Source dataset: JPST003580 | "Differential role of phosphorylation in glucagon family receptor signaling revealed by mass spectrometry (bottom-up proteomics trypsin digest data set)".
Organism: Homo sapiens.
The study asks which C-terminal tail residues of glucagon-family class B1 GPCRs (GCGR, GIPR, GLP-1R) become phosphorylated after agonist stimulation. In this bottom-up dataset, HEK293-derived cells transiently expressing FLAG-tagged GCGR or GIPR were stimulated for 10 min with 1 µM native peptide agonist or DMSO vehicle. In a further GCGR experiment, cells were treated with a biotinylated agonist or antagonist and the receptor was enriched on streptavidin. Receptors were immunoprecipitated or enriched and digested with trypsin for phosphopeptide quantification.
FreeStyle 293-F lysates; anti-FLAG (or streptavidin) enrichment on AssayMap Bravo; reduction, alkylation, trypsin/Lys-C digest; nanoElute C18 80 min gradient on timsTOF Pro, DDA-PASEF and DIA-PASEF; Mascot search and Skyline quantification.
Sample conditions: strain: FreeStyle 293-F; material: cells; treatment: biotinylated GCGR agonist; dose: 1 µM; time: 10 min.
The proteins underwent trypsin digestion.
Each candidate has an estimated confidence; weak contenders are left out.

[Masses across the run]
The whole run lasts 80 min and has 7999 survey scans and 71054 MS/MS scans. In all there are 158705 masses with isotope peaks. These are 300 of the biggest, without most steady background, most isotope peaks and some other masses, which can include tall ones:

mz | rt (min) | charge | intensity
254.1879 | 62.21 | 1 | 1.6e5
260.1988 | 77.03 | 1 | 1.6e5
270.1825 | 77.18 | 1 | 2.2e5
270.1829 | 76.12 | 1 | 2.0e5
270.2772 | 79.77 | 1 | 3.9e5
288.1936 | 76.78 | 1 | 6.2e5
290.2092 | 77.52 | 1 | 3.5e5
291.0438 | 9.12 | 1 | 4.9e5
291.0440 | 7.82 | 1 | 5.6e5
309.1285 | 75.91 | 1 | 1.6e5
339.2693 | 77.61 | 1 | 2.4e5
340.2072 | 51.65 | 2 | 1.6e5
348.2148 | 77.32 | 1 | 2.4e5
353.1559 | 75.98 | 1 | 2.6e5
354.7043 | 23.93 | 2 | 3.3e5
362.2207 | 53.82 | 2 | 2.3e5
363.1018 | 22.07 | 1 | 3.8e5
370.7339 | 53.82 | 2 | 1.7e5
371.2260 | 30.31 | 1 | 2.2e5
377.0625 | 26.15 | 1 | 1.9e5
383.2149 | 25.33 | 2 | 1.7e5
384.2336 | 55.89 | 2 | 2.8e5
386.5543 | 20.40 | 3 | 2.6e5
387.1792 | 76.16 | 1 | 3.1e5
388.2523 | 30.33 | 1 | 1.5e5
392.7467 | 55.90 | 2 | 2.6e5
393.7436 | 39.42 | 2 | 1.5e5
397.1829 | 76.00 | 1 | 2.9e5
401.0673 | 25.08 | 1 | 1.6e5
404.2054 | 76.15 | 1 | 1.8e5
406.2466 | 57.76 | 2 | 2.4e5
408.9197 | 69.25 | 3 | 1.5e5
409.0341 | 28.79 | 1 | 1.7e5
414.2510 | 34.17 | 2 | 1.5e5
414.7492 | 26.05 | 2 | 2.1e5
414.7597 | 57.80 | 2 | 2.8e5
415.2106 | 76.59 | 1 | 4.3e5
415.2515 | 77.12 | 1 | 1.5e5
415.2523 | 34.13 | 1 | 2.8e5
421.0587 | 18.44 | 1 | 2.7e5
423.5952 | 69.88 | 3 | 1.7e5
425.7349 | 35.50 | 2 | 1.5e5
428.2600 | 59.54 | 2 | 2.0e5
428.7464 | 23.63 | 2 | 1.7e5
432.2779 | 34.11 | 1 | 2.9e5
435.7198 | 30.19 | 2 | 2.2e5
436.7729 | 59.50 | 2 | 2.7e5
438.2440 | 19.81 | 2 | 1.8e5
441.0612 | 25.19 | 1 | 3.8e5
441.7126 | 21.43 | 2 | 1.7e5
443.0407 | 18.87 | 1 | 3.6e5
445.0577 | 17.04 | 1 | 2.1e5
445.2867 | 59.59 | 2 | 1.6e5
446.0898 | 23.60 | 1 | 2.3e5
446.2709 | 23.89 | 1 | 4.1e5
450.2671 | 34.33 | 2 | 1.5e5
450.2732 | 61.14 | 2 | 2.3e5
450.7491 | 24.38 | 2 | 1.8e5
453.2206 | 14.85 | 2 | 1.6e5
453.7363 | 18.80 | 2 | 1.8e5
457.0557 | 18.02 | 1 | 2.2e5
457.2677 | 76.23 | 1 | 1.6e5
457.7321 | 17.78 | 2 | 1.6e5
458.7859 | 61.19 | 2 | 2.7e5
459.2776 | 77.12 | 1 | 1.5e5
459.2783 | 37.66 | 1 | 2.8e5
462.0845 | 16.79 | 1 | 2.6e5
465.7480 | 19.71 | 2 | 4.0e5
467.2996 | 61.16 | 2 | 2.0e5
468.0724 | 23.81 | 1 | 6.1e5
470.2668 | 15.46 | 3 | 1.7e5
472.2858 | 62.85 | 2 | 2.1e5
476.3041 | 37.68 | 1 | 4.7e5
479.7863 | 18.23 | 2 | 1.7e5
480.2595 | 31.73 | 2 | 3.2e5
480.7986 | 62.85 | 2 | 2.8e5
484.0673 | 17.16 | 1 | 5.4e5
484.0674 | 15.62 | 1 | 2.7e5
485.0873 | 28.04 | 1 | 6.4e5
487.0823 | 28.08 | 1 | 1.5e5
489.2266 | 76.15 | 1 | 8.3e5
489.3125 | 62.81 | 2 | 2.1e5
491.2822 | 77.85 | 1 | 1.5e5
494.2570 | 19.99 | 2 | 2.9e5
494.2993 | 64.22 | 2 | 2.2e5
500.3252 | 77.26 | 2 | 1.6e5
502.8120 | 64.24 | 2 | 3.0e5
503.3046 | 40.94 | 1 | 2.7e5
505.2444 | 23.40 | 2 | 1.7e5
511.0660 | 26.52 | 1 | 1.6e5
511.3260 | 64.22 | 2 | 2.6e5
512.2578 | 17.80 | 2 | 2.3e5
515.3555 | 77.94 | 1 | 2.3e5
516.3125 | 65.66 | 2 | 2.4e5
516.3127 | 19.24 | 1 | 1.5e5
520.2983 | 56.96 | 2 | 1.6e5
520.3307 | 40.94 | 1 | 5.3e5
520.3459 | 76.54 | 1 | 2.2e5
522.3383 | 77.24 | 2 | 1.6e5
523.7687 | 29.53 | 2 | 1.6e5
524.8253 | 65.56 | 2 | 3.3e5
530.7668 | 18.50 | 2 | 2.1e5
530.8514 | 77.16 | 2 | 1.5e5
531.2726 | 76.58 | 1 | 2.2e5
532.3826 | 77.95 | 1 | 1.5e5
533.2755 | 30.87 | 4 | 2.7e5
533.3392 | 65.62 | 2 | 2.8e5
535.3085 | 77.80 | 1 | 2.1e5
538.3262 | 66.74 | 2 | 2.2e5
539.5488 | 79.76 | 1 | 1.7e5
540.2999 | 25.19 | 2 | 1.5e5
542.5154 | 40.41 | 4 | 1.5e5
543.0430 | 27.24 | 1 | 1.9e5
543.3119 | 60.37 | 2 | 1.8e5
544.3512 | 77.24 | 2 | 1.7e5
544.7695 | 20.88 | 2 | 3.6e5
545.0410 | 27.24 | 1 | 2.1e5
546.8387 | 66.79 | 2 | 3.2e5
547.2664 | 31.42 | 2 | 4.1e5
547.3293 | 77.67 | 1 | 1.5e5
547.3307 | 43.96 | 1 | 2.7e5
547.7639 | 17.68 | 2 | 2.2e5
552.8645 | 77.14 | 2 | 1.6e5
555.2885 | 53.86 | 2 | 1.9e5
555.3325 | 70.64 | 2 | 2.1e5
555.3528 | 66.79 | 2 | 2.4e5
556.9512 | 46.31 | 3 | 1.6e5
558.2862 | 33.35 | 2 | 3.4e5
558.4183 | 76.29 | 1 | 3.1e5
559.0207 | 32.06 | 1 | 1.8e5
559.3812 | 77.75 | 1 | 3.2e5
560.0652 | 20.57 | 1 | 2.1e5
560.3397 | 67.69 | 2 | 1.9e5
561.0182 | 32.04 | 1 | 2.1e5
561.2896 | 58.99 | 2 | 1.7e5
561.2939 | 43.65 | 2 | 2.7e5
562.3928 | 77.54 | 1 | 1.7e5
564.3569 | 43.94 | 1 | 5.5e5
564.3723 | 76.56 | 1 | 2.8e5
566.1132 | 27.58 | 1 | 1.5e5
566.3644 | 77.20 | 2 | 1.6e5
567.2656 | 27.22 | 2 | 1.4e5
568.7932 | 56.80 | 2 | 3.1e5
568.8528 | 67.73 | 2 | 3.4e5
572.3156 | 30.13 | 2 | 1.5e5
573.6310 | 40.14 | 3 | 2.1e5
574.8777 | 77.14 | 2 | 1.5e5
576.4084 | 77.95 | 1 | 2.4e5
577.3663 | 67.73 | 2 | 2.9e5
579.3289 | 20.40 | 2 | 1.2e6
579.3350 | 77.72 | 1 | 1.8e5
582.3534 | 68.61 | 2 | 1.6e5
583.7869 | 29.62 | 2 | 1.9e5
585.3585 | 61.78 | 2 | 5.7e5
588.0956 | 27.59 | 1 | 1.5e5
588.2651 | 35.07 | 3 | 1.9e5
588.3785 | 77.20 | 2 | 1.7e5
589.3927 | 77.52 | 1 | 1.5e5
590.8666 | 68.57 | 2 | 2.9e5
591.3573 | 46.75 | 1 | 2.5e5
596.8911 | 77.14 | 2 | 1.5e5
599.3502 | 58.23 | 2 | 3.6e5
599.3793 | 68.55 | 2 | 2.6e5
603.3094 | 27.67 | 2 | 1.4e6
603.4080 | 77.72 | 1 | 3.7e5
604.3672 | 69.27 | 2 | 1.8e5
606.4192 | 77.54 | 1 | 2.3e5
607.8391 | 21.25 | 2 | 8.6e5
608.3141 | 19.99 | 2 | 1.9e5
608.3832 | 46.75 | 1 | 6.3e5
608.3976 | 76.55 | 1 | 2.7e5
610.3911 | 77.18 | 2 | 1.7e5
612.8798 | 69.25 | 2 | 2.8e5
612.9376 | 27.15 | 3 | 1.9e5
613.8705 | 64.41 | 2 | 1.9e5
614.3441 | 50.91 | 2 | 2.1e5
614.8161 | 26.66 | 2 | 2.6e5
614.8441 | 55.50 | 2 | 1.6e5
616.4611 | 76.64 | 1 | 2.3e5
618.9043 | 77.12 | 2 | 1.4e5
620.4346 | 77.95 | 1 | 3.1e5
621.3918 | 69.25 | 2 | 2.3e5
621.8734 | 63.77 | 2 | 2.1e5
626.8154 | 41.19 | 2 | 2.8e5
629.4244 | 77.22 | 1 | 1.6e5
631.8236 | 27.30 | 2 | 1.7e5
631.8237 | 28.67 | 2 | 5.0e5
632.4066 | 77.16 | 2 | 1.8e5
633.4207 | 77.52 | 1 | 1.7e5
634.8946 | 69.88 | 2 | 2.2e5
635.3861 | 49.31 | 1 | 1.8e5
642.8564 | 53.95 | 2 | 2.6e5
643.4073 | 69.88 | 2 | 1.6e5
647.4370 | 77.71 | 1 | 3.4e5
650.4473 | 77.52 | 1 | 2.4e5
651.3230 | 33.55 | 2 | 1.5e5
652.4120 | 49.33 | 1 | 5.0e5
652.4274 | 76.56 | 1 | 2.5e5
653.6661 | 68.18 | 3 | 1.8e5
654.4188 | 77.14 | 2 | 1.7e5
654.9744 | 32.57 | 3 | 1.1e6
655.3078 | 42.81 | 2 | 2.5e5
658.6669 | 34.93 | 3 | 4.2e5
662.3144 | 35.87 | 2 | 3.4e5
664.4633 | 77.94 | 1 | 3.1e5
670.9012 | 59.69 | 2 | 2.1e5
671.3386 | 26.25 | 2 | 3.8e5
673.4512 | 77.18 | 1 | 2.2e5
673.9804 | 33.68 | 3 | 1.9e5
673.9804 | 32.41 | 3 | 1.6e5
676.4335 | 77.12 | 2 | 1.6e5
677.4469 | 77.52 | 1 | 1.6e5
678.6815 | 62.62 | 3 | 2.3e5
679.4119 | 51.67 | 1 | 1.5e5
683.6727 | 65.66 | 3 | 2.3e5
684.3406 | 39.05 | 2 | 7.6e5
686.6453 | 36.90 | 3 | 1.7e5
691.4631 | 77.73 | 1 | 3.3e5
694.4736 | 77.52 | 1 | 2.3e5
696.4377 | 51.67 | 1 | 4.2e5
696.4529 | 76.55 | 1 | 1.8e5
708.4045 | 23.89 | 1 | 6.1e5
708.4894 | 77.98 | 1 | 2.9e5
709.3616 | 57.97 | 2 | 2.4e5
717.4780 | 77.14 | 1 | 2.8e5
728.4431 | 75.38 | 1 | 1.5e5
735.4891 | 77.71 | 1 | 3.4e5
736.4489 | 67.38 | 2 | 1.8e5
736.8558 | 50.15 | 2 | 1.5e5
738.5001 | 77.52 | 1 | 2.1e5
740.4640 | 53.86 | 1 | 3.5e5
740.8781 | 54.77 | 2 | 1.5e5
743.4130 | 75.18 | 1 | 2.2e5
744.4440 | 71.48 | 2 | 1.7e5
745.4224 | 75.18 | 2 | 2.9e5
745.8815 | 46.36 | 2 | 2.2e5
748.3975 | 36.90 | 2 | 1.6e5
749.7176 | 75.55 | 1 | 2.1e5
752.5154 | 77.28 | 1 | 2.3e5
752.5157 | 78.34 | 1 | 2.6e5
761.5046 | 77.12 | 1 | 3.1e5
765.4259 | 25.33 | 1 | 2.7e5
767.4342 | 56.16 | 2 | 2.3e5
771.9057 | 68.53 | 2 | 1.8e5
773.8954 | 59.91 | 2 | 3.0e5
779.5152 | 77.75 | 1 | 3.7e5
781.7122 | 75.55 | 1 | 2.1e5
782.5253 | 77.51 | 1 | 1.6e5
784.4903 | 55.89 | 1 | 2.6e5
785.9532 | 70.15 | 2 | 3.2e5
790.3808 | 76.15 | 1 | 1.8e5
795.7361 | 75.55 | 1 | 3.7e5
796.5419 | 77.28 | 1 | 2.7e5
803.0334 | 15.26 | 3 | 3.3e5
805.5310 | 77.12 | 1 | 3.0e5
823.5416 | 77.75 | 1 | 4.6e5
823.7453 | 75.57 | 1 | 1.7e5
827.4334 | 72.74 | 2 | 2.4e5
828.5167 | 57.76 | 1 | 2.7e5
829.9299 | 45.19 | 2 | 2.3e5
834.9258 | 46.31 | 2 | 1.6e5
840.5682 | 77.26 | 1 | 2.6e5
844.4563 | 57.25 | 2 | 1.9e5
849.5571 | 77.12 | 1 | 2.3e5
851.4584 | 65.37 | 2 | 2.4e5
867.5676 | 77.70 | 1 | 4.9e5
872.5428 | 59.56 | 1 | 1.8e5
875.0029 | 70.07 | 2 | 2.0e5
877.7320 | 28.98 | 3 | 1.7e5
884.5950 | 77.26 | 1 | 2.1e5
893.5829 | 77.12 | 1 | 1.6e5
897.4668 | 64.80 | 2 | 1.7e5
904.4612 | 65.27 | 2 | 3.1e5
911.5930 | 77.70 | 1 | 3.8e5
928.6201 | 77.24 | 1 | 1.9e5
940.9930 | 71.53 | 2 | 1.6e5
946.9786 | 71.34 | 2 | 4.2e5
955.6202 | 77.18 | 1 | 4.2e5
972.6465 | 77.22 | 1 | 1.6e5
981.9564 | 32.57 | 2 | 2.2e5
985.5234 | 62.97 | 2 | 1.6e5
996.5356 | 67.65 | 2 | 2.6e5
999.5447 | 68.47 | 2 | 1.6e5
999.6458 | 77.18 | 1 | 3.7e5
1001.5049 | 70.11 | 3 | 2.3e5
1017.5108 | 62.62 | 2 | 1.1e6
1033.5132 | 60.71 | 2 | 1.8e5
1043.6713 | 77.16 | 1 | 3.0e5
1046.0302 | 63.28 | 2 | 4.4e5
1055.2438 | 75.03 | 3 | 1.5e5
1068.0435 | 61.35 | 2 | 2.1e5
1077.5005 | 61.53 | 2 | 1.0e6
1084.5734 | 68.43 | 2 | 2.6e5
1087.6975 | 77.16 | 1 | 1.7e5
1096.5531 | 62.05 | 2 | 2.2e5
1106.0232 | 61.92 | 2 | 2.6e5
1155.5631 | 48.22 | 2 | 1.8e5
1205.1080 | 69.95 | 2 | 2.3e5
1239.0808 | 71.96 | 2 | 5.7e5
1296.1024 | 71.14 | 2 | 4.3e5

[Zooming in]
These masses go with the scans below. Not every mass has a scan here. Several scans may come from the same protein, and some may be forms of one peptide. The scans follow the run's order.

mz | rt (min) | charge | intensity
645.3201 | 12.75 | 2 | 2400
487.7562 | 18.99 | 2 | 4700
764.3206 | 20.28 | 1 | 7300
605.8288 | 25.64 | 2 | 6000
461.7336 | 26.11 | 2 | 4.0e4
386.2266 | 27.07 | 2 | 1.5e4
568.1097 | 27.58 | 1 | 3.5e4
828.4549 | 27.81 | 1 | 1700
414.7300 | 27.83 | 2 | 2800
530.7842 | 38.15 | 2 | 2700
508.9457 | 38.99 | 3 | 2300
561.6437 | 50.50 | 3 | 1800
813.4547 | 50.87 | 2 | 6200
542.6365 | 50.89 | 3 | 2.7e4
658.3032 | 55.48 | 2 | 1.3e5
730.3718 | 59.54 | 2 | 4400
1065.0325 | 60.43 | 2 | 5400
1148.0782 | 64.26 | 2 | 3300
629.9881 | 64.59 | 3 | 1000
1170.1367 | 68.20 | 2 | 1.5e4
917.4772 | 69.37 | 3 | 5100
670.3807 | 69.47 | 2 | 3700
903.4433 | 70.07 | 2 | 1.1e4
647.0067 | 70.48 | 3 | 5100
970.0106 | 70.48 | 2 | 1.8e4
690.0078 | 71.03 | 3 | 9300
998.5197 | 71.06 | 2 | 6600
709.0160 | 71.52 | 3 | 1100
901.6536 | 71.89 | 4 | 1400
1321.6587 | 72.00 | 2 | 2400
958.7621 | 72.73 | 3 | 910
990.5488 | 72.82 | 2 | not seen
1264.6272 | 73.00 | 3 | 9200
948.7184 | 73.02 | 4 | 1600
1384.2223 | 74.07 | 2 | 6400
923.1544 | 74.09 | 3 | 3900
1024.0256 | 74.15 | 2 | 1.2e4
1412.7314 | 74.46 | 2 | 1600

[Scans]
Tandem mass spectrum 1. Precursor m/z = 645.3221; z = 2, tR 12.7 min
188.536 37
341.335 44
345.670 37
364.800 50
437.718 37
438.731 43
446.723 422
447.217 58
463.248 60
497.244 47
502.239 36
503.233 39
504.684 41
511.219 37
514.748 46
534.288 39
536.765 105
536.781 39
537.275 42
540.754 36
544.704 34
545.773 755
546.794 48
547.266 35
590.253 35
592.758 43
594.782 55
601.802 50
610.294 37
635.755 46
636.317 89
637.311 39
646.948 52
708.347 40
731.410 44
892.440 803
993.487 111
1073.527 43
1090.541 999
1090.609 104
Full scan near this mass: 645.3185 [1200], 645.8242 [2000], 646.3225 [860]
Sequences that fit: {"AQPTPSSSATQSK": "99%"}
Source protein: WD repeat-containing protein 5 (WDR5, P61964)
What each peak is:
  345.670 y7-H2O(2+)
  437.718 y9-H2O(2+)
  446.723 y9(2+)
  463.248 y4
  497.244 y10(2+)
  534.288 y5
  536.765 y11-H2O(2+)
  545.773 y11(2+)
  636.317 parent-H2O(2+)
  708.347 y7
  892.440 y9
  993.487 y10
  1073.527 y11-NH3
  1090.541 y11

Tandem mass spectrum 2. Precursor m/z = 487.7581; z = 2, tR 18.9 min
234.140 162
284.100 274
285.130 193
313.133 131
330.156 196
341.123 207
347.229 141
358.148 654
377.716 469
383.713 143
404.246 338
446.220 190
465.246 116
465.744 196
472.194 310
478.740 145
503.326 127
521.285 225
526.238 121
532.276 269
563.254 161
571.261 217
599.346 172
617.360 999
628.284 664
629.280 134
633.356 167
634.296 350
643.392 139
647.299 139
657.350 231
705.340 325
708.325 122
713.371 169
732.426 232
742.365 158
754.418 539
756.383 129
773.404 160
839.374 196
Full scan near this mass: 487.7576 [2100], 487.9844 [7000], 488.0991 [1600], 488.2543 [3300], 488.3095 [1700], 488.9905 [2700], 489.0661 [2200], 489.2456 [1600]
Sequences that fit: {"[+57.0215]-YHNVGLSK": "85%"}
Source protein: Heterogeneous nuclear ribonucleoprotein D0 (HNRNPD, Q14103)
What each peak is:
  330.156 a2
  347.229 y3
  358.148 b2
  377.716 y7(2+)
  404.246 y4
  472.194 b3
  503.326 y5
  571.261 b4
  599.346 y6-H2O
  617.360 y6
  628.284 b5
  754.418 y7

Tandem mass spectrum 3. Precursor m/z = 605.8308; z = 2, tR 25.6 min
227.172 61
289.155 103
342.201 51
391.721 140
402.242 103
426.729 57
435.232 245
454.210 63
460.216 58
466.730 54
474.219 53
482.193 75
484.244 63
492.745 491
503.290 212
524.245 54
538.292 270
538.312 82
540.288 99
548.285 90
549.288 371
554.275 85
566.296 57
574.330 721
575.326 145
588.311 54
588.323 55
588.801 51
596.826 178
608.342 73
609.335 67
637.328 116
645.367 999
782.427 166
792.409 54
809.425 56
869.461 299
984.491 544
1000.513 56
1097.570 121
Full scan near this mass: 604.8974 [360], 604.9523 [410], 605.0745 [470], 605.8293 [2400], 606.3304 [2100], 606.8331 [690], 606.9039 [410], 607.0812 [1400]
Sequences that fit: {"ILDSHAATLNR": "99%"}
Source protein: Acetyl-CoA carboxylase 1 (ACACA, Q13085)
What each peak is:
  227.172 b2
  342.201 b3
  391.721 y7(2+)
  402.242 y3
  435.232 y8(2+)
  492.745 y9(2+)
  503.290 y4
  540.288 y10-H2O(2+)
  548.285 b5-H2O
  549.288 y10(2+)
  566.296 b5
  574.330 y5
  596.826 parent-H2O(2+)
  609.335 a6
  637.328 b6
  645.367 y6
  782.427 y7
  809.425 b8
  869.461 y8
  984.491 y9
  1097.570 y10

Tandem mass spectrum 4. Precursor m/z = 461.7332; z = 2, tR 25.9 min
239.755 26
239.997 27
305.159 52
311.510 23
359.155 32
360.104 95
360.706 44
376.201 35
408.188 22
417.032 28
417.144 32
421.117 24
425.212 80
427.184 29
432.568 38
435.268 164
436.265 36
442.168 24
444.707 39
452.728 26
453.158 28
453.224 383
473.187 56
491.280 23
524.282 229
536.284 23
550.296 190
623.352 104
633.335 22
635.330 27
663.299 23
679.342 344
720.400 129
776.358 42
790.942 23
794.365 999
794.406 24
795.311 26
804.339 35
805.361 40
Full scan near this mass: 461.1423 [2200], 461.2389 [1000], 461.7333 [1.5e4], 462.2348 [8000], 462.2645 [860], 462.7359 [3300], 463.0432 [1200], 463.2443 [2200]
Sequences that fit: {"KDEDLFR": "85%"}
Source protein: Barrier-to-autointegration factor (BANF1, O75531)
What each peak is:
  305.159 y2-NH3
  360.104 internal DED
  435.268 y3
  452.728 parent-H2O(2+)
  453.224 parent-NH3(2+)
  473.187 internal DEDL
  550.296 y4
  679.342 y5
  776.358 y6-H2O
  794.365 y6
Probably mixed in: SDPVVSYR (2+), giving y3 425.212, y4 524.282, y5 623.352, y6 720.400

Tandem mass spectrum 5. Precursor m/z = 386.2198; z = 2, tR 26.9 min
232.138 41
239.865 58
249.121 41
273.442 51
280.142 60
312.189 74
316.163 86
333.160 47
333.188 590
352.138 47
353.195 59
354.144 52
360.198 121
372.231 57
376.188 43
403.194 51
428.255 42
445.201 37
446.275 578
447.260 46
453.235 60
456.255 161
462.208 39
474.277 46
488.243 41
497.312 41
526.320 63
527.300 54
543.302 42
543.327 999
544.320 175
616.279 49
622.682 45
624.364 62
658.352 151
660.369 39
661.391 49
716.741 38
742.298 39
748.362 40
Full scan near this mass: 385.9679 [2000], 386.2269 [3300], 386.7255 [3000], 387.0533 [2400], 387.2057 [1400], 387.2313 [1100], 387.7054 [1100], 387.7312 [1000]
Sequences that fit: {"LDPITGR": "99%"}
Source protein: Heterogeneous nuclear ribonucleoprotein D0 (HNRNPD, Q14103)
What each peak is:
  232.138 y2
  312.189 internal PIT
  316.163 y3-NH3
  333.188 y3
  428.255 y4-H2O
  446.275 y4
  543.327 y5
  658.352 y6

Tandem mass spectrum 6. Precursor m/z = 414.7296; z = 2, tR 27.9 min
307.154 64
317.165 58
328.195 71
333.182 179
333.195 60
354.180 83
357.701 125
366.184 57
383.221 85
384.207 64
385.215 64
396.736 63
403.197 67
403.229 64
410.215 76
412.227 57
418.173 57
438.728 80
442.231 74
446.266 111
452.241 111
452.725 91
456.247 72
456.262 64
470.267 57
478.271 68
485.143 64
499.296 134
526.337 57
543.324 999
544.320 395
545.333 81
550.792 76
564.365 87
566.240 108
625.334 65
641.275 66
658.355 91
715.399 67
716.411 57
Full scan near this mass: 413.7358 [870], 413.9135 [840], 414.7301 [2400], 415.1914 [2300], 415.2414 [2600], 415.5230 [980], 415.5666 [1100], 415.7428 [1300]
Relative to scan 5, the neutral mass is about 57.02 Da heavier. Shared peaks include scan 5's y3, y4, y5 and y6.
Sequences that fit: {"[+57.0215]-LDPITGR": "85%"}
Source protein: Heterogeneous nuclear ribonucleoprotein D0 (HNRNPD, Q14103)
What each peak is:
  333.182 y3
  446.266 y4
  478.271 b4-H2O
  543.324 y5
  658.355 y6

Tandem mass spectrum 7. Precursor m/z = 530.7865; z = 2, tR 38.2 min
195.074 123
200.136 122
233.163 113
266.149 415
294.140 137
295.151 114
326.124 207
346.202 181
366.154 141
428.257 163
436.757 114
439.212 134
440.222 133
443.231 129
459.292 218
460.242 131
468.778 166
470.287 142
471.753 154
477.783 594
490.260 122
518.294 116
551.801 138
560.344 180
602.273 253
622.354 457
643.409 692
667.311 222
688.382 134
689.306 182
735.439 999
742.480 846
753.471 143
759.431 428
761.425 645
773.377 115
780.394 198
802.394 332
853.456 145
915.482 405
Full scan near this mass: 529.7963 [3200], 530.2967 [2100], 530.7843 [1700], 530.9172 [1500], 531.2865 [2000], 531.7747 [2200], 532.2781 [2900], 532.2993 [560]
Sequences that fit: {"[+57.0215]-MHLYLGAAK": "45%", "M[+57.0215]HLYLGAAK": "20%", "MH[+57.0215]LYLGAAK": "5%"}
Source protein: Acetyl-CoA carboxylase 1 (ACACA, Q13085) (or a close relative), if the peptide is right
What each peak is (best match):
  326.124 b2
  346.202 y4
  436.757 y8(2+)
  439.212 b3
  459.292 y5
  602.273 b4
  622.354 y6
  735.439 y7

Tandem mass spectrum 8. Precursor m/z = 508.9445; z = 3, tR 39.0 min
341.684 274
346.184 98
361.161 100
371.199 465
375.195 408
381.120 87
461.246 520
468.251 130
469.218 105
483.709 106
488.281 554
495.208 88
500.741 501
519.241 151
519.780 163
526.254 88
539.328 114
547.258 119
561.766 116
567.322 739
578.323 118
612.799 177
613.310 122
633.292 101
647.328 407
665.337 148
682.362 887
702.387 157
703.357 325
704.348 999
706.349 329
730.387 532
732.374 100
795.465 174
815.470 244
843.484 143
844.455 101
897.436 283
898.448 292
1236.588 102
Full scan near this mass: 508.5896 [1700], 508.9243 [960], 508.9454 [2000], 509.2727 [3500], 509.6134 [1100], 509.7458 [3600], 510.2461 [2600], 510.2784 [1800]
Sequences that fit: {"RVDPVYIH[+57.0215]LAER": "90%"}
Source protein: Acetyl-CoA carboxylase 1 (ACACA, Q13085)
What each peak is:
  341.684 y5(2+)
  371.199 b3
  375.195 y3
  468.251 b4
  488.281 y4
  539.328 a5
  567.322 b5
  665.337 y5-NH3
  682.362 y5
  702.387 a6
  730.387 b6

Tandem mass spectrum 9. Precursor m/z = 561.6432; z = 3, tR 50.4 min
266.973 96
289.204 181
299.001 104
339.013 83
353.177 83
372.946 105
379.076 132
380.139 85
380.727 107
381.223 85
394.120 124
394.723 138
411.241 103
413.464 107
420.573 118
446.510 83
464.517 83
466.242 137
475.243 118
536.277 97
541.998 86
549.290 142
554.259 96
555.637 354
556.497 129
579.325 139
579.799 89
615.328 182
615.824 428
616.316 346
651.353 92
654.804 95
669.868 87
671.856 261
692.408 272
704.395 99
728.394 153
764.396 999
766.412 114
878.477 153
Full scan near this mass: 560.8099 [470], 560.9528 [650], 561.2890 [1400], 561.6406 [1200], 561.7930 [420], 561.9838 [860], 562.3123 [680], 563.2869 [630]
Sequences that fit: {"QVLIASH[+57.0215]LPSYELR": "40%"}
Source protein: Acetyl-CoA carboxylase 1 (ACACA, Q13085), if the peptide is right
What each peak is:
  394.723 b7-H2O(2+)
  466.242 internal IASH[+57.0215]
  536.277 y8(2+)
  555.637 parent-H2O(3+)
  579.799 y9(2+)
  615.328 y10(2+)
  671.856 y11(2+)
  728.394 y12(2+)
  764.396 y6

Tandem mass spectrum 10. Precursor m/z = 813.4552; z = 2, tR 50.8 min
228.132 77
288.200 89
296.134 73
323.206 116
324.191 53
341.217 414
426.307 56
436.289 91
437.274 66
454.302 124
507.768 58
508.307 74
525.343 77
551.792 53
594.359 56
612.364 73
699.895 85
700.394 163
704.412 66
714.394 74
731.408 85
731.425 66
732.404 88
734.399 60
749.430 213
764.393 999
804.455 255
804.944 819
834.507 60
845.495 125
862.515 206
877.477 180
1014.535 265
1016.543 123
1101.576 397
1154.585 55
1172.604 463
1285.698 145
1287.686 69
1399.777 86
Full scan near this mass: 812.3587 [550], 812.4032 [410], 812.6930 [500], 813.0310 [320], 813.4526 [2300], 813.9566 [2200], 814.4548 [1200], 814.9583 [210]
Sequences that fit: {"QVLIASHLPSYELR": "99%"}
Source protein: Acetyl-CoA carboxylase 1 (ACACA, Q13085)
What each peak is:
  228.132 b2
  288.200 y2
  296.134 internal ASH
  323.206 b3-H2O
  324.191 b3-NH3
  341.217 b3
  426.307 a4
  436.289 b4-H2O
  437.274 b4-NH3
  454.302 b4
  507.768 y8(2+)
  508.307 b5-NH3
  525.343 b5
  594.359 b6-H2O
  612.364 b6
  699.895 y12(2+)
  731.425 b7-H2O
  732.404 b7-NH3
  749.430 b7
  764.393 y6
  804.455 parent-H2O(2+)
  804.944 parent-NH3(2+)
  845.495 b8-NH3
  862.515 b8
  877.477 y7
  1014.535 y8
  1101.576 y9
  1154.585 y10-H2O
  1172.604 y10
  1285.698 y11

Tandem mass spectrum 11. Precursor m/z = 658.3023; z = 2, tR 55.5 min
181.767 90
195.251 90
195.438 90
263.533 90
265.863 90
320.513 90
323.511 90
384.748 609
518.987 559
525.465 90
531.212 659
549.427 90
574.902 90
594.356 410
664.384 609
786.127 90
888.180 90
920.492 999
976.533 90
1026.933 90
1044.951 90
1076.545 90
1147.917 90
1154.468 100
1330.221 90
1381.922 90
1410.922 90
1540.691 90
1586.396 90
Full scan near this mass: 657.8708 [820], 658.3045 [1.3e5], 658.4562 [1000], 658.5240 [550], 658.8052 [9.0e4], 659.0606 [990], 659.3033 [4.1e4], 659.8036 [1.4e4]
Sequences that fit: unknown

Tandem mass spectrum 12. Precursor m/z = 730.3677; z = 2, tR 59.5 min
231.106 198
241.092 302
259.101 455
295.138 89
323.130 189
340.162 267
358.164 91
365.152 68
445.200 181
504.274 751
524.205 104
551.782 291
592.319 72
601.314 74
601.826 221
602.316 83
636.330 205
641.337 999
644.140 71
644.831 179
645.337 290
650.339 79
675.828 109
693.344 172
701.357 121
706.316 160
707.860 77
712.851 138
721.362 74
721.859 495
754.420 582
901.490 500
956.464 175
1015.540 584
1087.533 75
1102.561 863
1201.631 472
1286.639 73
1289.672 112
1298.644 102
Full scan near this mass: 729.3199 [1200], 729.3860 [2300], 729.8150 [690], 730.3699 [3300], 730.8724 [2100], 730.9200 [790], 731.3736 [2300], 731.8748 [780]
Sequences that fit: {"[+57.0215]-NSVSNFLHSLER": "85%"}
Source protein: Acetyl-CoA carboxylase 1 (ACACA, Q13085)
What each peak is:
  231.106 a2
  241.092 b2-H2O
  259.101 b2
  340.162 b3-H2O
  445.200 b4
  504.274 y4
  551.782 y9(2+)
  592.319 y10-H2O(2+)
  601.314 y10(2+)
  636.330 y11-NH3(2+)
  641.337 y5
  644.831 y11(2+)
  706.316 b6
  721.362 parent-H2O(2+)
  721.859 parent-NH3(2+)
  754.420 y6
  901.490 y7
  956.464 b8
  1015.540 y8
  1102.561 y9
  1201.631 y10

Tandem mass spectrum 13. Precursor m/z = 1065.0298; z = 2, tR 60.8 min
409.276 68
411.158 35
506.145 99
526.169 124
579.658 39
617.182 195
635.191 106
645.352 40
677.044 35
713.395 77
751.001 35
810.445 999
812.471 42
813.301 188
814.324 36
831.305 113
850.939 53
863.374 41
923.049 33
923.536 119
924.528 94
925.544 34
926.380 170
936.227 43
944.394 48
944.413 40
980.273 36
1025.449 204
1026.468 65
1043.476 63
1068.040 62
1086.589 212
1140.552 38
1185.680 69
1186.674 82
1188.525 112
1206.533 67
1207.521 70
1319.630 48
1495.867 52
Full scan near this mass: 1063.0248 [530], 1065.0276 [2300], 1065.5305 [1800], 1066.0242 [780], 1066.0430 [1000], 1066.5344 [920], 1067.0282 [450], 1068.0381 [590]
Sequences that fit: {"[+57.0215]-EC[+57.0215]C[+57.0215]QPVLVYIPPQAELR": "25%", "E[+57.0215]C[+57.0215]C[+57.0215]QPVLVYIPPQAELR": "10%"}
Source protein: Acetyl-CoA carboxylase 1 (ACACA, Q13085), if the peptide is right
What each peak is (best match):
  617.182 b4-H2O
  635.191 b4
  713.395 y6
  810.445 y7
  813.301 b6-H2O
  831.305 b6
  923.536 y8
  926.380 b7-H2O
  944.394 b7
  1025.449 b8-H2O
  1043.476 b8
  1086.589 y9
  1185.680 y10
  1186.674 y10 M+1
  1188.525 b9-H2O
  1206.533 b9
  1319.630 b10

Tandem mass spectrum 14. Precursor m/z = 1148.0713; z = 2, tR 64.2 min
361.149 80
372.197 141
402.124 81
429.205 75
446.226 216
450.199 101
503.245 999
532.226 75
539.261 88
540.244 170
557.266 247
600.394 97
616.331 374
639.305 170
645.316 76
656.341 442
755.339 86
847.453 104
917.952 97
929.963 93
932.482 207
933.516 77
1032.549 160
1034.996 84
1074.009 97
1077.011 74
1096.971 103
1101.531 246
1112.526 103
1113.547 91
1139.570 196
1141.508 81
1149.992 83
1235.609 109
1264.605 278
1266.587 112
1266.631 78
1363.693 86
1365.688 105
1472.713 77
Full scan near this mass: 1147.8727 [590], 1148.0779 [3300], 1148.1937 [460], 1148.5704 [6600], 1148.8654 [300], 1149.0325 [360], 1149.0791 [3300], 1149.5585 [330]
Sequences that fit: {"[+57.0215]-GSVAGGAVYLVYDQELLGPSDK": "35%"}
Source protein: MICOS complex subunit MIC13 (MICOS13, Q5XKP0), if the peptide is right
What each peak is:
  429.205 b5
  446.226 y4
  503.245 y5
  539.261 b7-H2O
  557.266 b7
  616.331 y6
  656.341 b8
  932.482 b10
  1101.531 y10
  1139.570 parent-NH3(2+)
  1264.605 y11
  1363.693 y12

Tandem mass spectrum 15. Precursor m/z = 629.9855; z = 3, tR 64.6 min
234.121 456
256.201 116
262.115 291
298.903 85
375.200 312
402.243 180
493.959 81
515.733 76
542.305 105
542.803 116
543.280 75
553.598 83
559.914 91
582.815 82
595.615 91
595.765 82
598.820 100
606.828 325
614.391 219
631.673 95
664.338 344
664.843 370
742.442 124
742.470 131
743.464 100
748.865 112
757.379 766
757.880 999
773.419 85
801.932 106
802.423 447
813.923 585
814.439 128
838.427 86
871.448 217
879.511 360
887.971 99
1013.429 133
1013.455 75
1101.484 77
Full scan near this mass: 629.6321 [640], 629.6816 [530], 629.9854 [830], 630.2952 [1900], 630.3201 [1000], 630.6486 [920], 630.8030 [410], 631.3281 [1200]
Sequences that fit: {"[+57.0215]-GFLWDEGFHQLVVQR": "70%"}
Source protein: Mannosyl-oligosaccharide glucosidase (MOGS, Q13724), if the peptide is right
What each peak is:
  234.121 a2
  262.115 b2
  375.200 b3
  402.243 y3
  542.305 y9(2+)
  542.803 y9(2+) M+1
  543.280 b4-H2O
  606.828 y10(2+)
  614.391 y5
  664.338 y11(2+)
  664.843 y11(2+) M+1
  742.470 y6
  748.865 y12-NH3(2+)
  757.379 y12(2+)
  757.880 y12(2+) M+1
  813.923 y13(2+)
  879.511 y7

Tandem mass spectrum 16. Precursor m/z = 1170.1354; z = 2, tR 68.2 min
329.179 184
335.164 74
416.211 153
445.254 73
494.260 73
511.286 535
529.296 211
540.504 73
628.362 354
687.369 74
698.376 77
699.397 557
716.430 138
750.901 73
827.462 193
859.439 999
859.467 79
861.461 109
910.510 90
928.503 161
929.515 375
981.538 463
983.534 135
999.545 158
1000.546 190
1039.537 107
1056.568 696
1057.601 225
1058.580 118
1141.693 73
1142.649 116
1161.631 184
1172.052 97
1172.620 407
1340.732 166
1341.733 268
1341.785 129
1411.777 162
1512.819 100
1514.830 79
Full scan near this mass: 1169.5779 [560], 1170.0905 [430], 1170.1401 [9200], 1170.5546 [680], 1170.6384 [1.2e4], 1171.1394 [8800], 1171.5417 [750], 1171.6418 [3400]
Sequences that fit: {"[+57.0215]-IASSIVAQTAGIPTLPWSGSGLR": "40%"}
Source protein: Acetyl-CoA carboxylase 1 (ACACA, Q13085), if the peptide is right
What each peak is:
  329.179 b3
  416.211 b4
  511.286 b5-H2O
  529.296 b5
  628.362 b6
  699.397 b7
  827.462 b8
  859.439 y8
  910.510 b9-H2O
  928.503 b9
  981.538 b10-H2O
  999.545 b10
  1000.546 b10 M+1
  1039.537 b11-NH3
  1056.568 b11
  1161.631 parent-NH3(2+)
  1340.732 y13
  1341.733 y13 M+1
  1411.777 y14
  1512.819 y15

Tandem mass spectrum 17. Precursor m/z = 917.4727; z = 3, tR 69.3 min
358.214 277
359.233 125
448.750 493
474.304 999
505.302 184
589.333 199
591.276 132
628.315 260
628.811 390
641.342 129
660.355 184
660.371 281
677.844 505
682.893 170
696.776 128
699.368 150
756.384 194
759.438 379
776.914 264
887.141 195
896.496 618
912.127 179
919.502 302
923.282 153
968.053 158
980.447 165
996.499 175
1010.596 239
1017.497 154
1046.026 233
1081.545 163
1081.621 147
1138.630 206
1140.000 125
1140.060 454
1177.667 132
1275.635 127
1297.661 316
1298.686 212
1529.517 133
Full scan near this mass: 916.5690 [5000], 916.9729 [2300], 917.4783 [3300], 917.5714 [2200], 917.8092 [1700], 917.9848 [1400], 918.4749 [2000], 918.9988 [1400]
Sequences that fit: {"[+57.0215]-VQAERPDTMLGVVC[+57.0215]GALHVADVSLR": "40%"}
Source protein: Acetyl-CoA carboxylase 1 (ACACA, Q13085), if the peptide is right
What each peak is:
  358.214 y3-NH3
  448.750 y8(2+)
  474.304 y4
  505.302 y9(2+)
  589.333 y5
  591.276 b10-NH3(2+)
  628.315 b11(2+)
  628.811 b11(2+) M+1
  641.342 b5
  660.371 y6
  677.844 b12(2+)
  759.438 y7
  776.914 y15(2+)
  896.496 y8
  996.499 b18(2+)
  1046.026 b19(2+)
  1081.545 b20(2+)
  1297.661 y12

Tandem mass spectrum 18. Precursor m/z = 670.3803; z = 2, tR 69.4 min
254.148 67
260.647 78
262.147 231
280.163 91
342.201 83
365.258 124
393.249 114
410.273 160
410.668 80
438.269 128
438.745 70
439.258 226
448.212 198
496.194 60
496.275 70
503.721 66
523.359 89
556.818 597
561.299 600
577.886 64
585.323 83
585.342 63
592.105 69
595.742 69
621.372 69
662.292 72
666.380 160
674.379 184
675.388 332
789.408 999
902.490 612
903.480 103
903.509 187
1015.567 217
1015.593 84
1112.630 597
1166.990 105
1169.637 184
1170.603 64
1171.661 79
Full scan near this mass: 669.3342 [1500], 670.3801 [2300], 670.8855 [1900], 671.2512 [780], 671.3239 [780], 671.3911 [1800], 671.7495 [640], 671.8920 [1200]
Sequences that fit: {"[+57.0215]-LGPLLDILADSR": "90%"}
Source protein: Mannosyl-oligosaccharide glucosidase (MOGS, Q13724)
What each peak is:
  262.147 y2
  342.201 internal LLD
  410.273 a4
  438.269 b4
  448.212 y4
  556.818 y10(2+)
  561.299 y5
  585.323 y11(2+)
  666.380 b6
  674.379 y6
  789.408 y7
  902.490 y8
  1015.567 y9
  1112.630 y10
  1169.637 y11

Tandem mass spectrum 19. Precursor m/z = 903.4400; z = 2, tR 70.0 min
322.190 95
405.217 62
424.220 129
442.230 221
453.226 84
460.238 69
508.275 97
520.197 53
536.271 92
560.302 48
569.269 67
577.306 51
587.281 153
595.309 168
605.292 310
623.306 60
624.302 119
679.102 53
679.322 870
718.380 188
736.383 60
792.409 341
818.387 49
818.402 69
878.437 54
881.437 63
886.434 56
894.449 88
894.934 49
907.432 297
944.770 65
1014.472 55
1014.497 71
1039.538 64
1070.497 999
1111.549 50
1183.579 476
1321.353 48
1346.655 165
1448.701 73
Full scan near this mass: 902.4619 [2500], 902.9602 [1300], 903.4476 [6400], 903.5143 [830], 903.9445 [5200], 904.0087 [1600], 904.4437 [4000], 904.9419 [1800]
Sequences that fit: {"SLGTTYIYDIPEMFR": "99%"}
Source protein: Acetyl-CoA carboxylase 1 (ACACA, Q13085)
What each peak is:
  322.190 y2
  442.230 b5-H2O
  453.226 y3
  460.238 b5
  595.309 a6
  605.292 b6-H2O
  623.306 b6
  679.322 y5
  718.380 b7-H2O
  736.383 b7
  792.409 y6
  881.437 b8-H2O
  894.449 parent-H2O(2+)
  894.934 parent-NH3(2+)
  907.432 y7
  1014.472 b9
  1070.497 y8
  1183.579 y9
  1346.655 y10

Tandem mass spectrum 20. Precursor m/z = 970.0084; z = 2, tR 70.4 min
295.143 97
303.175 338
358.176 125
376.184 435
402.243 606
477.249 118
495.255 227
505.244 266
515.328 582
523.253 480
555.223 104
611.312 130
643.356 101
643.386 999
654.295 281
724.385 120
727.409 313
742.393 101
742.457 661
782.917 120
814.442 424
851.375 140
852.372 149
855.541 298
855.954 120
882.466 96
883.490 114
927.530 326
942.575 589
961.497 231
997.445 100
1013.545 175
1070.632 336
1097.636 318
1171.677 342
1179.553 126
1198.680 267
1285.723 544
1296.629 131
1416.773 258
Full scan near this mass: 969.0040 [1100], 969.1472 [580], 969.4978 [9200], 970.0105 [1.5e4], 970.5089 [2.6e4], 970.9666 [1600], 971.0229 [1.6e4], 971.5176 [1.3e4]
Sequences that fit: {"EVFFMNTQSIVQLVQR": "99%"}
Source protein: Acetyl-CoA carboxylase 1 (ACACA, Q13085)
What each peak is:
  295.143 internal FF
  303.175 y2
  358.176 b3-H2O
  376.184 b3
  402.243 y3
  505.244 b4-H2O
  515.328 y4
  523.253 b4
  643.356 y11(2+)
  643.386 y5
  654.295 b5
  742.457 y6
  851.375 b7-H2O
  852.372 b7-H2O M+1
  855.541 y7
  855.954 y14(2+)
  942.575 y8
  961.497 parent-NH3(2+)
  997.445 b8
  1070.632 y9
  1171.677 y10
  1179.553 b10-H2O
  1285.723 y11
  1296.629 b11
  1416.773 y12

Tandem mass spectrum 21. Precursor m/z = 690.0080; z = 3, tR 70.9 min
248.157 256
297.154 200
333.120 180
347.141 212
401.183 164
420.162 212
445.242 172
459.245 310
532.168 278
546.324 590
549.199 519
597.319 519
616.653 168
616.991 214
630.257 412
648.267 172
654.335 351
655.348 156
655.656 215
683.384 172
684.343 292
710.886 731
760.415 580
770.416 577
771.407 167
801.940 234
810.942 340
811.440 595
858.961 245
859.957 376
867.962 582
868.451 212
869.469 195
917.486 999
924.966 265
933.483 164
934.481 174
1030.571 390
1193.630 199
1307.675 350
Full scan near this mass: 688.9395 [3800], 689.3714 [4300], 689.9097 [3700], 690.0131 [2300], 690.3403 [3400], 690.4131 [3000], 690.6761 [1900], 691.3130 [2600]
Sequences that fit: {"SDMNTVLNYIFSHAQVTK": "99%"}
Source protein: Acetyl-CoA carboxylase 1 (ACACA, Q13085)
What each peak is:
  248.157 y2
  347.141 internal MNT
  459.245 y8(2+)
  532.168 b5-NH3
  546.324 y5
  549.199 b5
  597.319 y10(2+)
  630.257 b6-H2O
  648.267 b6
  654.335 y11(2+)
  683.384 y6
  684.343 parent-NH3(3+)
  710.886 y12(2+)
  760.415 y13(2+)
  770.416 y7
  801.940 y14-H2O(2+)
  810.942 y14(2+)
  811.440 y14(2+) M+1
  858.961 y15-H2O(2+)
  867.962 y15(2+)
  917.486 y8
  924.966 y16-NH3(2+)
  933.483 y16(2+)
  1030.571 y9
  1193.630 y10
  1307.675 y11

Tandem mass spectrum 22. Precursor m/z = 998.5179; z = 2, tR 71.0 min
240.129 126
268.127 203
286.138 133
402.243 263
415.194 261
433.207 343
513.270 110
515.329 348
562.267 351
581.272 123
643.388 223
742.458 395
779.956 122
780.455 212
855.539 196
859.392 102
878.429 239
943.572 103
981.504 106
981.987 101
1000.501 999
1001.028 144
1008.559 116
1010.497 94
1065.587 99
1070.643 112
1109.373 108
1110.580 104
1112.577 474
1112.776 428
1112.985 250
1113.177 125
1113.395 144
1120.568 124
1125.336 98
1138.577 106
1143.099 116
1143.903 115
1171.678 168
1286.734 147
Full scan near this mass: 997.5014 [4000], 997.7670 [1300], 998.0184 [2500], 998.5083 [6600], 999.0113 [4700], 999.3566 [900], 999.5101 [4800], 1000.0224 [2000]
Sequences that fit: {"[+57.0215]-EVFFMNTQSIVQLVQR": "40%", "E[+57.0215]VFFMNTQSIVQLVQR": "15%"}
Source protein: Acetyl-CoA carboxylase 1 (ACACA, Q13085), if the peptide is right
What each peak is (best match):
  268.127 b2-H2O
  286.138 b2
  402.243 y3
  415.194 b3-H2O
  433.207 b3
  515.329 y4
  562.267 b4-H2O
  643.388 y5
  742.458 y6
  855.539 y7
  1171.678 y10

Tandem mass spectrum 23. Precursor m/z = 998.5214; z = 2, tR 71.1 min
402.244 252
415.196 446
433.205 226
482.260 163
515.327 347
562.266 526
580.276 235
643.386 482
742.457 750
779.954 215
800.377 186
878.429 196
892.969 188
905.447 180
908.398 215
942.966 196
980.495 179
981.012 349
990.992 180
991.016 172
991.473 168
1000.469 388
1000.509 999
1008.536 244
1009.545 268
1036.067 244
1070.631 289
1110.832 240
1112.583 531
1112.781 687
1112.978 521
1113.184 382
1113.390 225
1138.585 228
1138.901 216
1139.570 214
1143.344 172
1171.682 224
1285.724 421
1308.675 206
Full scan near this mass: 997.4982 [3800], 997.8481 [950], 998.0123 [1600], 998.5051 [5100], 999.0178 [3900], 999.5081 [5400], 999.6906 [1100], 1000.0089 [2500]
Against scan 20, this peptide measures about 57.03 Da heavier. The peaks in common include that scan's y3, y4, y5, y6, y9, y10 and y11. Moved by the same mass: that scan's b3 to 433.205, b4 to 580.276.
Sequences that fit: {"[+57.0215]-EVFFMNTQSIVQLVQR": "60%", "E[+57.0215]VFFMNTQSIVQLVQR": "5%"}
Source protein: Acetyl-CoA carboxylase 1 (ACACA, Q13085), if the peptide is right
What each peak is (best match):
  402.244 y3
  415.196 b3-H2O
  433.205 b3
  515.327 y4
  562.266 b4-H2O
  580.276 b4
  643.386 y5
  742.457 y6
  908.398 b7-H2O
  1070.631 y9
  1171.682 y10
  1285.724 y11

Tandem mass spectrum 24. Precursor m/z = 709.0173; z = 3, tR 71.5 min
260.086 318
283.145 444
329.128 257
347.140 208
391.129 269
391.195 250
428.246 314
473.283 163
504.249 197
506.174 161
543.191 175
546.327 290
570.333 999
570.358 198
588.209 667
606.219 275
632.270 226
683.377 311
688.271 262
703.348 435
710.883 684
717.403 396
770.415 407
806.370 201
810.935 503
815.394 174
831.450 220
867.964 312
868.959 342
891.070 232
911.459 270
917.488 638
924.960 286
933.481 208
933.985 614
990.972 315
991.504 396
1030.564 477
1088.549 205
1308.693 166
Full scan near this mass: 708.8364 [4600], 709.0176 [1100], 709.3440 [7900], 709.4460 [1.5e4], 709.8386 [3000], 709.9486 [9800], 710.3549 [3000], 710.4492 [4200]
Relative to scan 21, this peptide measures about 57.03 Da heavier. Shared peaks include that scan's y6, y7, y8, y9, y12(2+), y14(2+), y15(2+) and y16(2+). Moved by the same mass: scan 21's b5 to 606.219.
Sequences that fit: {"[+57.0215]-SDMNTVLNYIFSHAQVTK": "70%"}
Source protein: Acetyl-CoA carboxylase 1 (ACACA, Q13085), if the peptide is right
What each peak is:
  260.086 b2
  329.128 internal MNT-H2O
  347.140 internal MNT
  391.129 b3
  391.195 internal LNY
  546.327 y5
  588.209 b5-H2O
  606.219 b5
  683.377 y6
  688.271 b6-NH3
  703.348 parent-NH3(3+)
  710.883 y12(2+)
  770.415 y7
  810.935 y14(2+)
  867.964 y15(2+)
  917.488 y8
  924.960 y16-NH3(2+)
  933.481 y16(2+)
  1030.564 y9

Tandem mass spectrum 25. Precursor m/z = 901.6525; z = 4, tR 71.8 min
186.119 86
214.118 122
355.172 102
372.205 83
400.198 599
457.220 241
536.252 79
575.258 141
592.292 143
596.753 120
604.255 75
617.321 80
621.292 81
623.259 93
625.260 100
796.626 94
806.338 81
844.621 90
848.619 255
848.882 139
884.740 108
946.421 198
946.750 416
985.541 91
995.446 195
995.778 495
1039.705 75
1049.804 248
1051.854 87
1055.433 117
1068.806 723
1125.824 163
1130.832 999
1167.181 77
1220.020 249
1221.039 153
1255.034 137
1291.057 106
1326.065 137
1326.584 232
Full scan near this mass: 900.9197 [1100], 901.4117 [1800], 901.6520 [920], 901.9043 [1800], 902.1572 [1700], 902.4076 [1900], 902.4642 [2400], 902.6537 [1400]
Sequences that fit: {"NVWGYFSVAAAGGLHEFADSQFGHC[+57.0215]FSWGENR": "90%"}
Source protein: Acetyl-CoA carboxylase 1 (ACACA, Q13085)
What each peak is:
  214.118 b2
  372.205 a3
  400.198 b3
  457.220 b4
  596.753 y9(2+)
  625.260 y10(2+)
  806.338 y13(2+)
  946.421 y26(3+)
  946.750 y26(3+) M+1
  995.446 y27(3+)
  995.778 y27(3+) M+1
  1049.804 y28(3+)
  1055.433 y8
  1068.806 y29(3+)
  1130.832 y30(3+)
  1255.034 y22(2+)
  1326.065 y24(2+)

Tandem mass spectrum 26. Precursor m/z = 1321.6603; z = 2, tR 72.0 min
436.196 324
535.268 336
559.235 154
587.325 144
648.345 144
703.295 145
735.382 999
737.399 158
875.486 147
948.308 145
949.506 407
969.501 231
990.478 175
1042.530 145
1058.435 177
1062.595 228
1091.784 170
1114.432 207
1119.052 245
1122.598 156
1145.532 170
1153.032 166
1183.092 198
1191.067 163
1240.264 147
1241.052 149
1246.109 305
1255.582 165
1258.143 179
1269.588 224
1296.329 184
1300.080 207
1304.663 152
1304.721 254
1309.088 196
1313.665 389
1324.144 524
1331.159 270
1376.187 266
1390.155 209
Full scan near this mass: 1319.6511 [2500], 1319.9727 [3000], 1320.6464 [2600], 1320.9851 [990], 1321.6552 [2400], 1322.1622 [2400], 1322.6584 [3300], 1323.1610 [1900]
Sequences that fit: {"GSGMIAGESSLAYNEIITISLVTC[+57.0215]R": "90%"}
Source protein: Acetyl-CoA carboxylase 1 (ACACA, Q13085)
What each peak is:
  436.196 y3
  535.268 y4
  648.345 y5
  703.295 b8
  735.382 y6
  949.506 y8
  1062.595 y9
  1304.721 y11

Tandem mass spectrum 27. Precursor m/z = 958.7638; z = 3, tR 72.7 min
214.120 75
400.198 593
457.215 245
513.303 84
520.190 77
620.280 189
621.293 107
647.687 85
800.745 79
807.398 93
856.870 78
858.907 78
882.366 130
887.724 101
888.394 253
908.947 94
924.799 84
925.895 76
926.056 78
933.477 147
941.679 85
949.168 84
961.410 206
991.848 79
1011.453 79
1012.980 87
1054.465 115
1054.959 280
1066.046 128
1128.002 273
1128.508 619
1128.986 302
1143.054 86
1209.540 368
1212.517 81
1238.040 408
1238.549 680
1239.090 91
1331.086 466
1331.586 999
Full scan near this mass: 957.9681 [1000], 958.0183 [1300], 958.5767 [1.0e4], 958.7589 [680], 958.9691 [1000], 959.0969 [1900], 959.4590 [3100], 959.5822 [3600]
Against scan 25, this peptide measures about 729.31 Da lighter. Recurring here: scan 25's b2, b3 and b4. Moved by the same mass, divided by the ion's charge: that scan's y24(2+) to 961.410 (y18(2+) here), y30(3+) to 887.724 (y24(3+) here).
Sequences that fit: {"NVWGYFSVAAAGGLHEFADSQFGHC[+57.0215]F": "90%"}
Source protein: Acetyl-CoA carboxylase 1 (ACACA, Q13085)
What each peak is:
  214.120 b2
  400.198 b3
  457.215 b4
  520.190 y4
  620.280 b5
  882.366 y7
  887.724 y24(3+)
  925.895 y17(2+)
  961.410 y18(2+)
  1054.465 y20(2+)
  1054.959 y20(2+) M+1
  1128.002 y21(2+)
  1128.508 y21(2+) M+1
  1209.540 y22(2+)
  1238.040 y23(2+)
  1238.549 y23(2+) M+1
  1331.086 y24(2+)
  1331.586 y24(2+) M+1

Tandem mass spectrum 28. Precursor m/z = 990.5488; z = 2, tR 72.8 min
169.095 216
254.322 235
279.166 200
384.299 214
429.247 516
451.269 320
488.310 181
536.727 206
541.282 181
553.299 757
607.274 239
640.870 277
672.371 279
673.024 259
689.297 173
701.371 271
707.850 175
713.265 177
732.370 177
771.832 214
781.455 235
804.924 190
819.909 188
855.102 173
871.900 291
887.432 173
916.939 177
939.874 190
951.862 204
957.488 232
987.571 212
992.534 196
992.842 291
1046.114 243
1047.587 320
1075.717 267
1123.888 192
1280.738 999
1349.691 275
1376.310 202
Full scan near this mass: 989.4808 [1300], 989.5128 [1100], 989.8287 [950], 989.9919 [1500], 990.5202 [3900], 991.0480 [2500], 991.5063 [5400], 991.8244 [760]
Sequences that fit: {"[+57.0215]-VDPALFPPVPLFTAVPSR": "35%"}
Source protein: Mannosyl-oligosaccharide glucosidase (MOGS, Q13724), if the peptide is right
What each peak is:
  429.247 internal PALF
  553.299 b5
  640.870 y12(2+)
  987.571 y9
  1280.738 y12

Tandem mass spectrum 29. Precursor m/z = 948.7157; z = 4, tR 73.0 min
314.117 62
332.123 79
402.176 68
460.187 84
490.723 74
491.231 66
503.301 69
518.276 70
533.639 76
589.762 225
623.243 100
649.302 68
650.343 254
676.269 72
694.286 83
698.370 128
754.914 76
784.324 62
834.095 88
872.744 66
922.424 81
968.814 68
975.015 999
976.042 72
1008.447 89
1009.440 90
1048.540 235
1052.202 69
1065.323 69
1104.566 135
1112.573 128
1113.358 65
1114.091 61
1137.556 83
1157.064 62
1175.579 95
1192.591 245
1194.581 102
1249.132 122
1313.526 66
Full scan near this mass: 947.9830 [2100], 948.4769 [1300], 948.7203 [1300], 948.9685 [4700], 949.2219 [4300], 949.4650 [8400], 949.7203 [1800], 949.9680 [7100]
Sequences that fit: {"EMAQYASNITSVLC[+57.0215]QFPSQQIANILDSHAATLNR": "90%"}
Source protein: Acetyl-CoA carboxylase 1 (ACACA, Q13085)
What each peak is:
  314.117 b3-H2O
  332.123 b3
  460.187 b4
  503.301 y4
  623.243 b5
  650.343 y18(3+)
  676.269 b6-H2O
  694.286 b6
  698.370 y13(2+)
  754.914 y14(2+)
  975.015 y18(2+)
  1008.447 b9
  1048.540 y19(2+)
  1112.573 y20(2+)
  1192.591 y21(2+)
  1249.132 y22(2+)

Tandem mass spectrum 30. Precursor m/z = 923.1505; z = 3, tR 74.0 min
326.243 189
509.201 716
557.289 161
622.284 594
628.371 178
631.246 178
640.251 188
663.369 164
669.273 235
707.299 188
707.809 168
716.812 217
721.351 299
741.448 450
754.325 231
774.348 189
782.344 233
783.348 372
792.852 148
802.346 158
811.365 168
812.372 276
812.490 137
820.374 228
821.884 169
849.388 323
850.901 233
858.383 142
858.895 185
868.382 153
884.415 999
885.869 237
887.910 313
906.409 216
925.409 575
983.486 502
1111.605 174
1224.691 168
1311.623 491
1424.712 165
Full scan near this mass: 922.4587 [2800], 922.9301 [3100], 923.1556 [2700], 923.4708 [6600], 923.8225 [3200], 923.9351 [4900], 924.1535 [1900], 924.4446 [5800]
Sequences that fit: {"VILSTNIAETSITINDVVYVIDSC[+57.0215]K": "90%"}
Source protein: ATP-dependent RNA helicase A (DHX9, Q08211)
What each peak is:
  326.243 b3
  509.201 y4
  622.284 y5
  628.371 b6
  721.351 y6
  741.448 b7
  812.490 b8
  884.415 y7
  983.486 y8
  1111.605 b11-H2O
  1311.623 y11
  1424.712 y12

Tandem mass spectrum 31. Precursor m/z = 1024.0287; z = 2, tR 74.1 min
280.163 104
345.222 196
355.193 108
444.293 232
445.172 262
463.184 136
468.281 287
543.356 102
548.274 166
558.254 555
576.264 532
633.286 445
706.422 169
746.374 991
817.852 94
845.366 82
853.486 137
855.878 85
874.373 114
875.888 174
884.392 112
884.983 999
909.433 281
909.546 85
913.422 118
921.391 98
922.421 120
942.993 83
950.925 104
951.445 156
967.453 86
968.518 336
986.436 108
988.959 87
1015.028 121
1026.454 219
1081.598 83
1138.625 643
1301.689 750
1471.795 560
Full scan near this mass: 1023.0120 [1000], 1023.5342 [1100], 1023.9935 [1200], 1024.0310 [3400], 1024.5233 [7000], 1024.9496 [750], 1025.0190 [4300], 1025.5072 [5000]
Sequences that fit: {"YDPSIGIYGLDFYVVLGR": "99%"}
Source protein: Large ribosomal subunit protein uL5 (RPL11, P62913)
What each peak is:
  345.222 y3
  444.293 y4
  445.172 b4-H2O
  463.184 b4
  468.281 internal PSIGI
  543.356 y5
  548.274 a5
  558.254 b5-H2O
  576.264 b5
  633.286 b6
  706.422 y6
  746.374 b7
  853.486 y7
  884.983 y16(2+)
  909.433 b8
  968.518 y8
  1015.028 parent-H2O(2+)
  1081.598 y9
  1138.625 y10
  1301.689 y11
  1471.795 y13

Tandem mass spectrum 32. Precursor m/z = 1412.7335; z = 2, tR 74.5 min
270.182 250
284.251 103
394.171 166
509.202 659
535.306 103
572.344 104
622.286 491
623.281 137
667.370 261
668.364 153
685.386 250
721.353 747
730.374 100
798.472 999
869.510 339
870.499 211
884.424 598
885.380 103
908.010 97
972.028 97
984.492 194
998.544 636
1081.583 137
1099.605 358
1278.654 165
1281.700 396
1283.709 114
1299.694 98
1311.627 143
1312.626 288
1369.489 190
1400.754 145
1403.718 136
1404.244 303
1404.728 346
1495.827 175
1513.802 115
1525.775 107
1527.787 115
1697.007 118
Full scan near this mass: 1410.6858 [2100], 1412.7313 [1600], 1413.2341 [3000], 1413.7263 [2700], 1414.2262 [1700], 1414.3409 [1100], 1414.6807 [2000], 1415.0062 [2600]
Against scan 30, the neutral mass is about 57.02 Da heavier. Shared peaks include scan 30's y4, y5, y6, y7 and y11. Shifted by that mass: that scan's b6 to 685.386, b7 to 798.472, b8 to 869.510.
Sequences that fit: {"[+57.0215]-VILSTNIAETSITINDVVYVIDSC[+57.0215]K": "75%"}
Source protein: ATP-dependent RNA helicase A (DHX9, Q08211), if the peptide is right
What each peak is:
  270.182 b2
  394.171 y3
  509.202 y4
  622.286 y5
  667.370 b6-H2O
  668.364 b6-NH3
  685.386 b6
  721.353 y6
  798.472 b7
  869.510 b8
  884.424 y7
  998.544 b9
  1081.583 b10-H2O
  1099.605 b10
  1281.700 b12-H2O
  1299.694 b12
  1311.627 y11
  1400.754 b13
  1403.718 parent-H2O(2+)
  1404.244 parent-NH3(2+)
  1495.827 b14-H2O
  1525.775 y13

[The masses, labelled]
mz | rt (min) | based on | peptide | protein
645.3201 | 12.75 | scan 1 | AQPTPSSSATQSK | WDR5
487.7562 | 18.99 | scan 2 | [+57.0215]-YHNVGLSK | HNRNPD
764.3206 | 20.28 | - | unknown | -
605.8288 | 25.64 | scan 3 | ILDSHAATLNR | ACACA
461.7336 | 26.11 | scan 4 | KDEDLFR | BANF1
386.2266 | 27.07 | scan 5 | LDPITGR | HNRNPD
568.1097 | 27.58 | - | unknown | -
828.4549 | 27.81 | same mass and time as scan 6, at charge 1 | [+57.0215]-LDPITGR | HNRNPD
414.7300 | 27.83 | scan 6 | [+57.0215]-LDPITGR | HNRNPD
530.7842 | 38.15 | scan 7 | [+57.0215]-MHLYLGAAK (only a guess) | ACACA (or a close relative), if the peptide is right
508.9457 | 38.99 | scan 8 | RVDPVYIH[+57.0215]LAER | ACACA
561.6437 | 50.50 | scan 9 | QVLIASH[+57.0215]LPSYELR (only a guess) | ACACA, if the peptide is right
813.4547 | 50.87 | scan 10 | QVLIASHLPSYELR | ACACA
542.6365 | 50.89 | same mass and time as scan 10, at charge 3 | QVLIASHLPSYELR | ACACA
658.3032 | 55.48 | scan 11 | unknown | -
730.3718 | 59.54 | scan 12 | [+57.0215]-NSVSNFLHSLER | ACACA
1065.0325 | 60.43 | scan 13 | [+57.0215]-EC[+57.0215]C[+57.0215]QPVLVYIPPQAELR (only a guess) | ACACA, if the peptide is right
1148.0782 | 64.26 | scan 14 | [+57.0215]-GSVAGGAVYLVYDQELLGPSDK (only a guess) | MICOS13, if the peptide is right
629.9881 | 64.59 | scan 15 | [+57.0215]-GFLWDEGFHQLVVQR (uncertain) | MOGS, if the peptide is right
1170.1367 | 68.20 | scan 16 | [+57.0215]-IASSIVAQTAGIPTLPWSGSGLR (only a guess) | ACACA, if the peptide is right
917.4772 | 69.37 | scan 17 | [+57.0215]-VQAERPDTMLGVVC[+57.0215]GALHVADVSLR (only a guess) | ACACA, if the peptide is right
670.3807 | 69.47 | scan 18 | [+57.0215]-LGPLLDILADSR | MOGS
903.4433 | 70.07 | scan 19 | SLGTTYIYDIPEMFR | ACACA
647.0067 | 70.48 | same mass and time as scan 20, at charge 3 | EVFFMNTQSIVQLVQR | ACACA
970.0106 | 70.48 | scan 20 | EVFFMNTQSIVQLVQR | ACACA
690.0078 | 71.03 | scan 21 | SDMNTVLNYIFSHAQVTK | ACACA
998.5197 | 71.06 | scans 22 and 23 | [+57.0215]-EVFFMNTQSIVQLVQR (uncertain) | ACACA, if the peptide is right
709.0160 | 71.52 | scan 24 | [+57.0215]-SDMNTVLNYIFSHAQVTK (uncertain) | ACACA, if the peptide is right
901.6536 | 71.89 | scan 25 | NVWGYFSVAAAGGLHEFADSQFGHC[+57.0215]FSWGENR | ACACA
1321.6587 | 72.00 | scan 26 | GSGMIAGESSLAYNEIITISLVTC[+57.0215]R | ACACA
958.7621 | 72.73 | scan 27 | NVWGYFSVAAAGGLHEFADSQFGHC[+57.0215]F | ACACA
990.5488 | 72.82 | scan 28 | [+57.0215]-VDPALFPPVPLFTAVPSR (only a guess) | MOGS, if the peptide is right
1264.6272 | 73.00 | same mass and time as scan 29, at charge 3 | EMAQYASNITSVLC[+57.0215]QFPSQQIANILDSHAATLNR | ACACA
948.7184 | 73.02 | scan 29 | EMAQYASNITSVLC[+57.0215]QFPSQQIANILDSHAATLNR | ACACA
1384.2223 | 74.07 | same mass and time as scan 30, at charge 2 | VILSTNIAETSITINDVVYVIDSC[+57.0215]K | DHX9
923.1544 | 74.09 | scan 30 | VILSTNIAETSITINDVVYVIDSC[+57.0215]K | DHX9
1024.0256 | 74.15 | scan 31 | YDPSIGIYGLDFYVVLGR | RPL11
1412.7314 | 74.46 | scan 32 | [+57.0215]-VILSTNIAETSITINDVVYVIDSC[+57.0215]K (uncertain) | DHX9, if the peptide is right

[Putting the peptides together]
- Scans 2, 5 and 6: 2 peptides of Heterogeneous nuclear ribonucleoprotein D0 (HNRNPD, Q14103). These scans cover residues 130-136 and 244-251 of its 355 residues.
- Scans 3, 8, 10, 12, 19, 20, 21, 25, 26, 27 and 29: 11 peptides of Acetyl-CoA carboxylase 1 (ACACA, Q13085). These scans cover residues 536-567, 646-657, 921-954, 959-974, 1019-1036, 1083-1096, 1592-1606, 1799-1823 and 2139-2150 of its 2346 residues. Scans 7, 9, 13, 16, 17, 22, 23 and 24 may belong here too.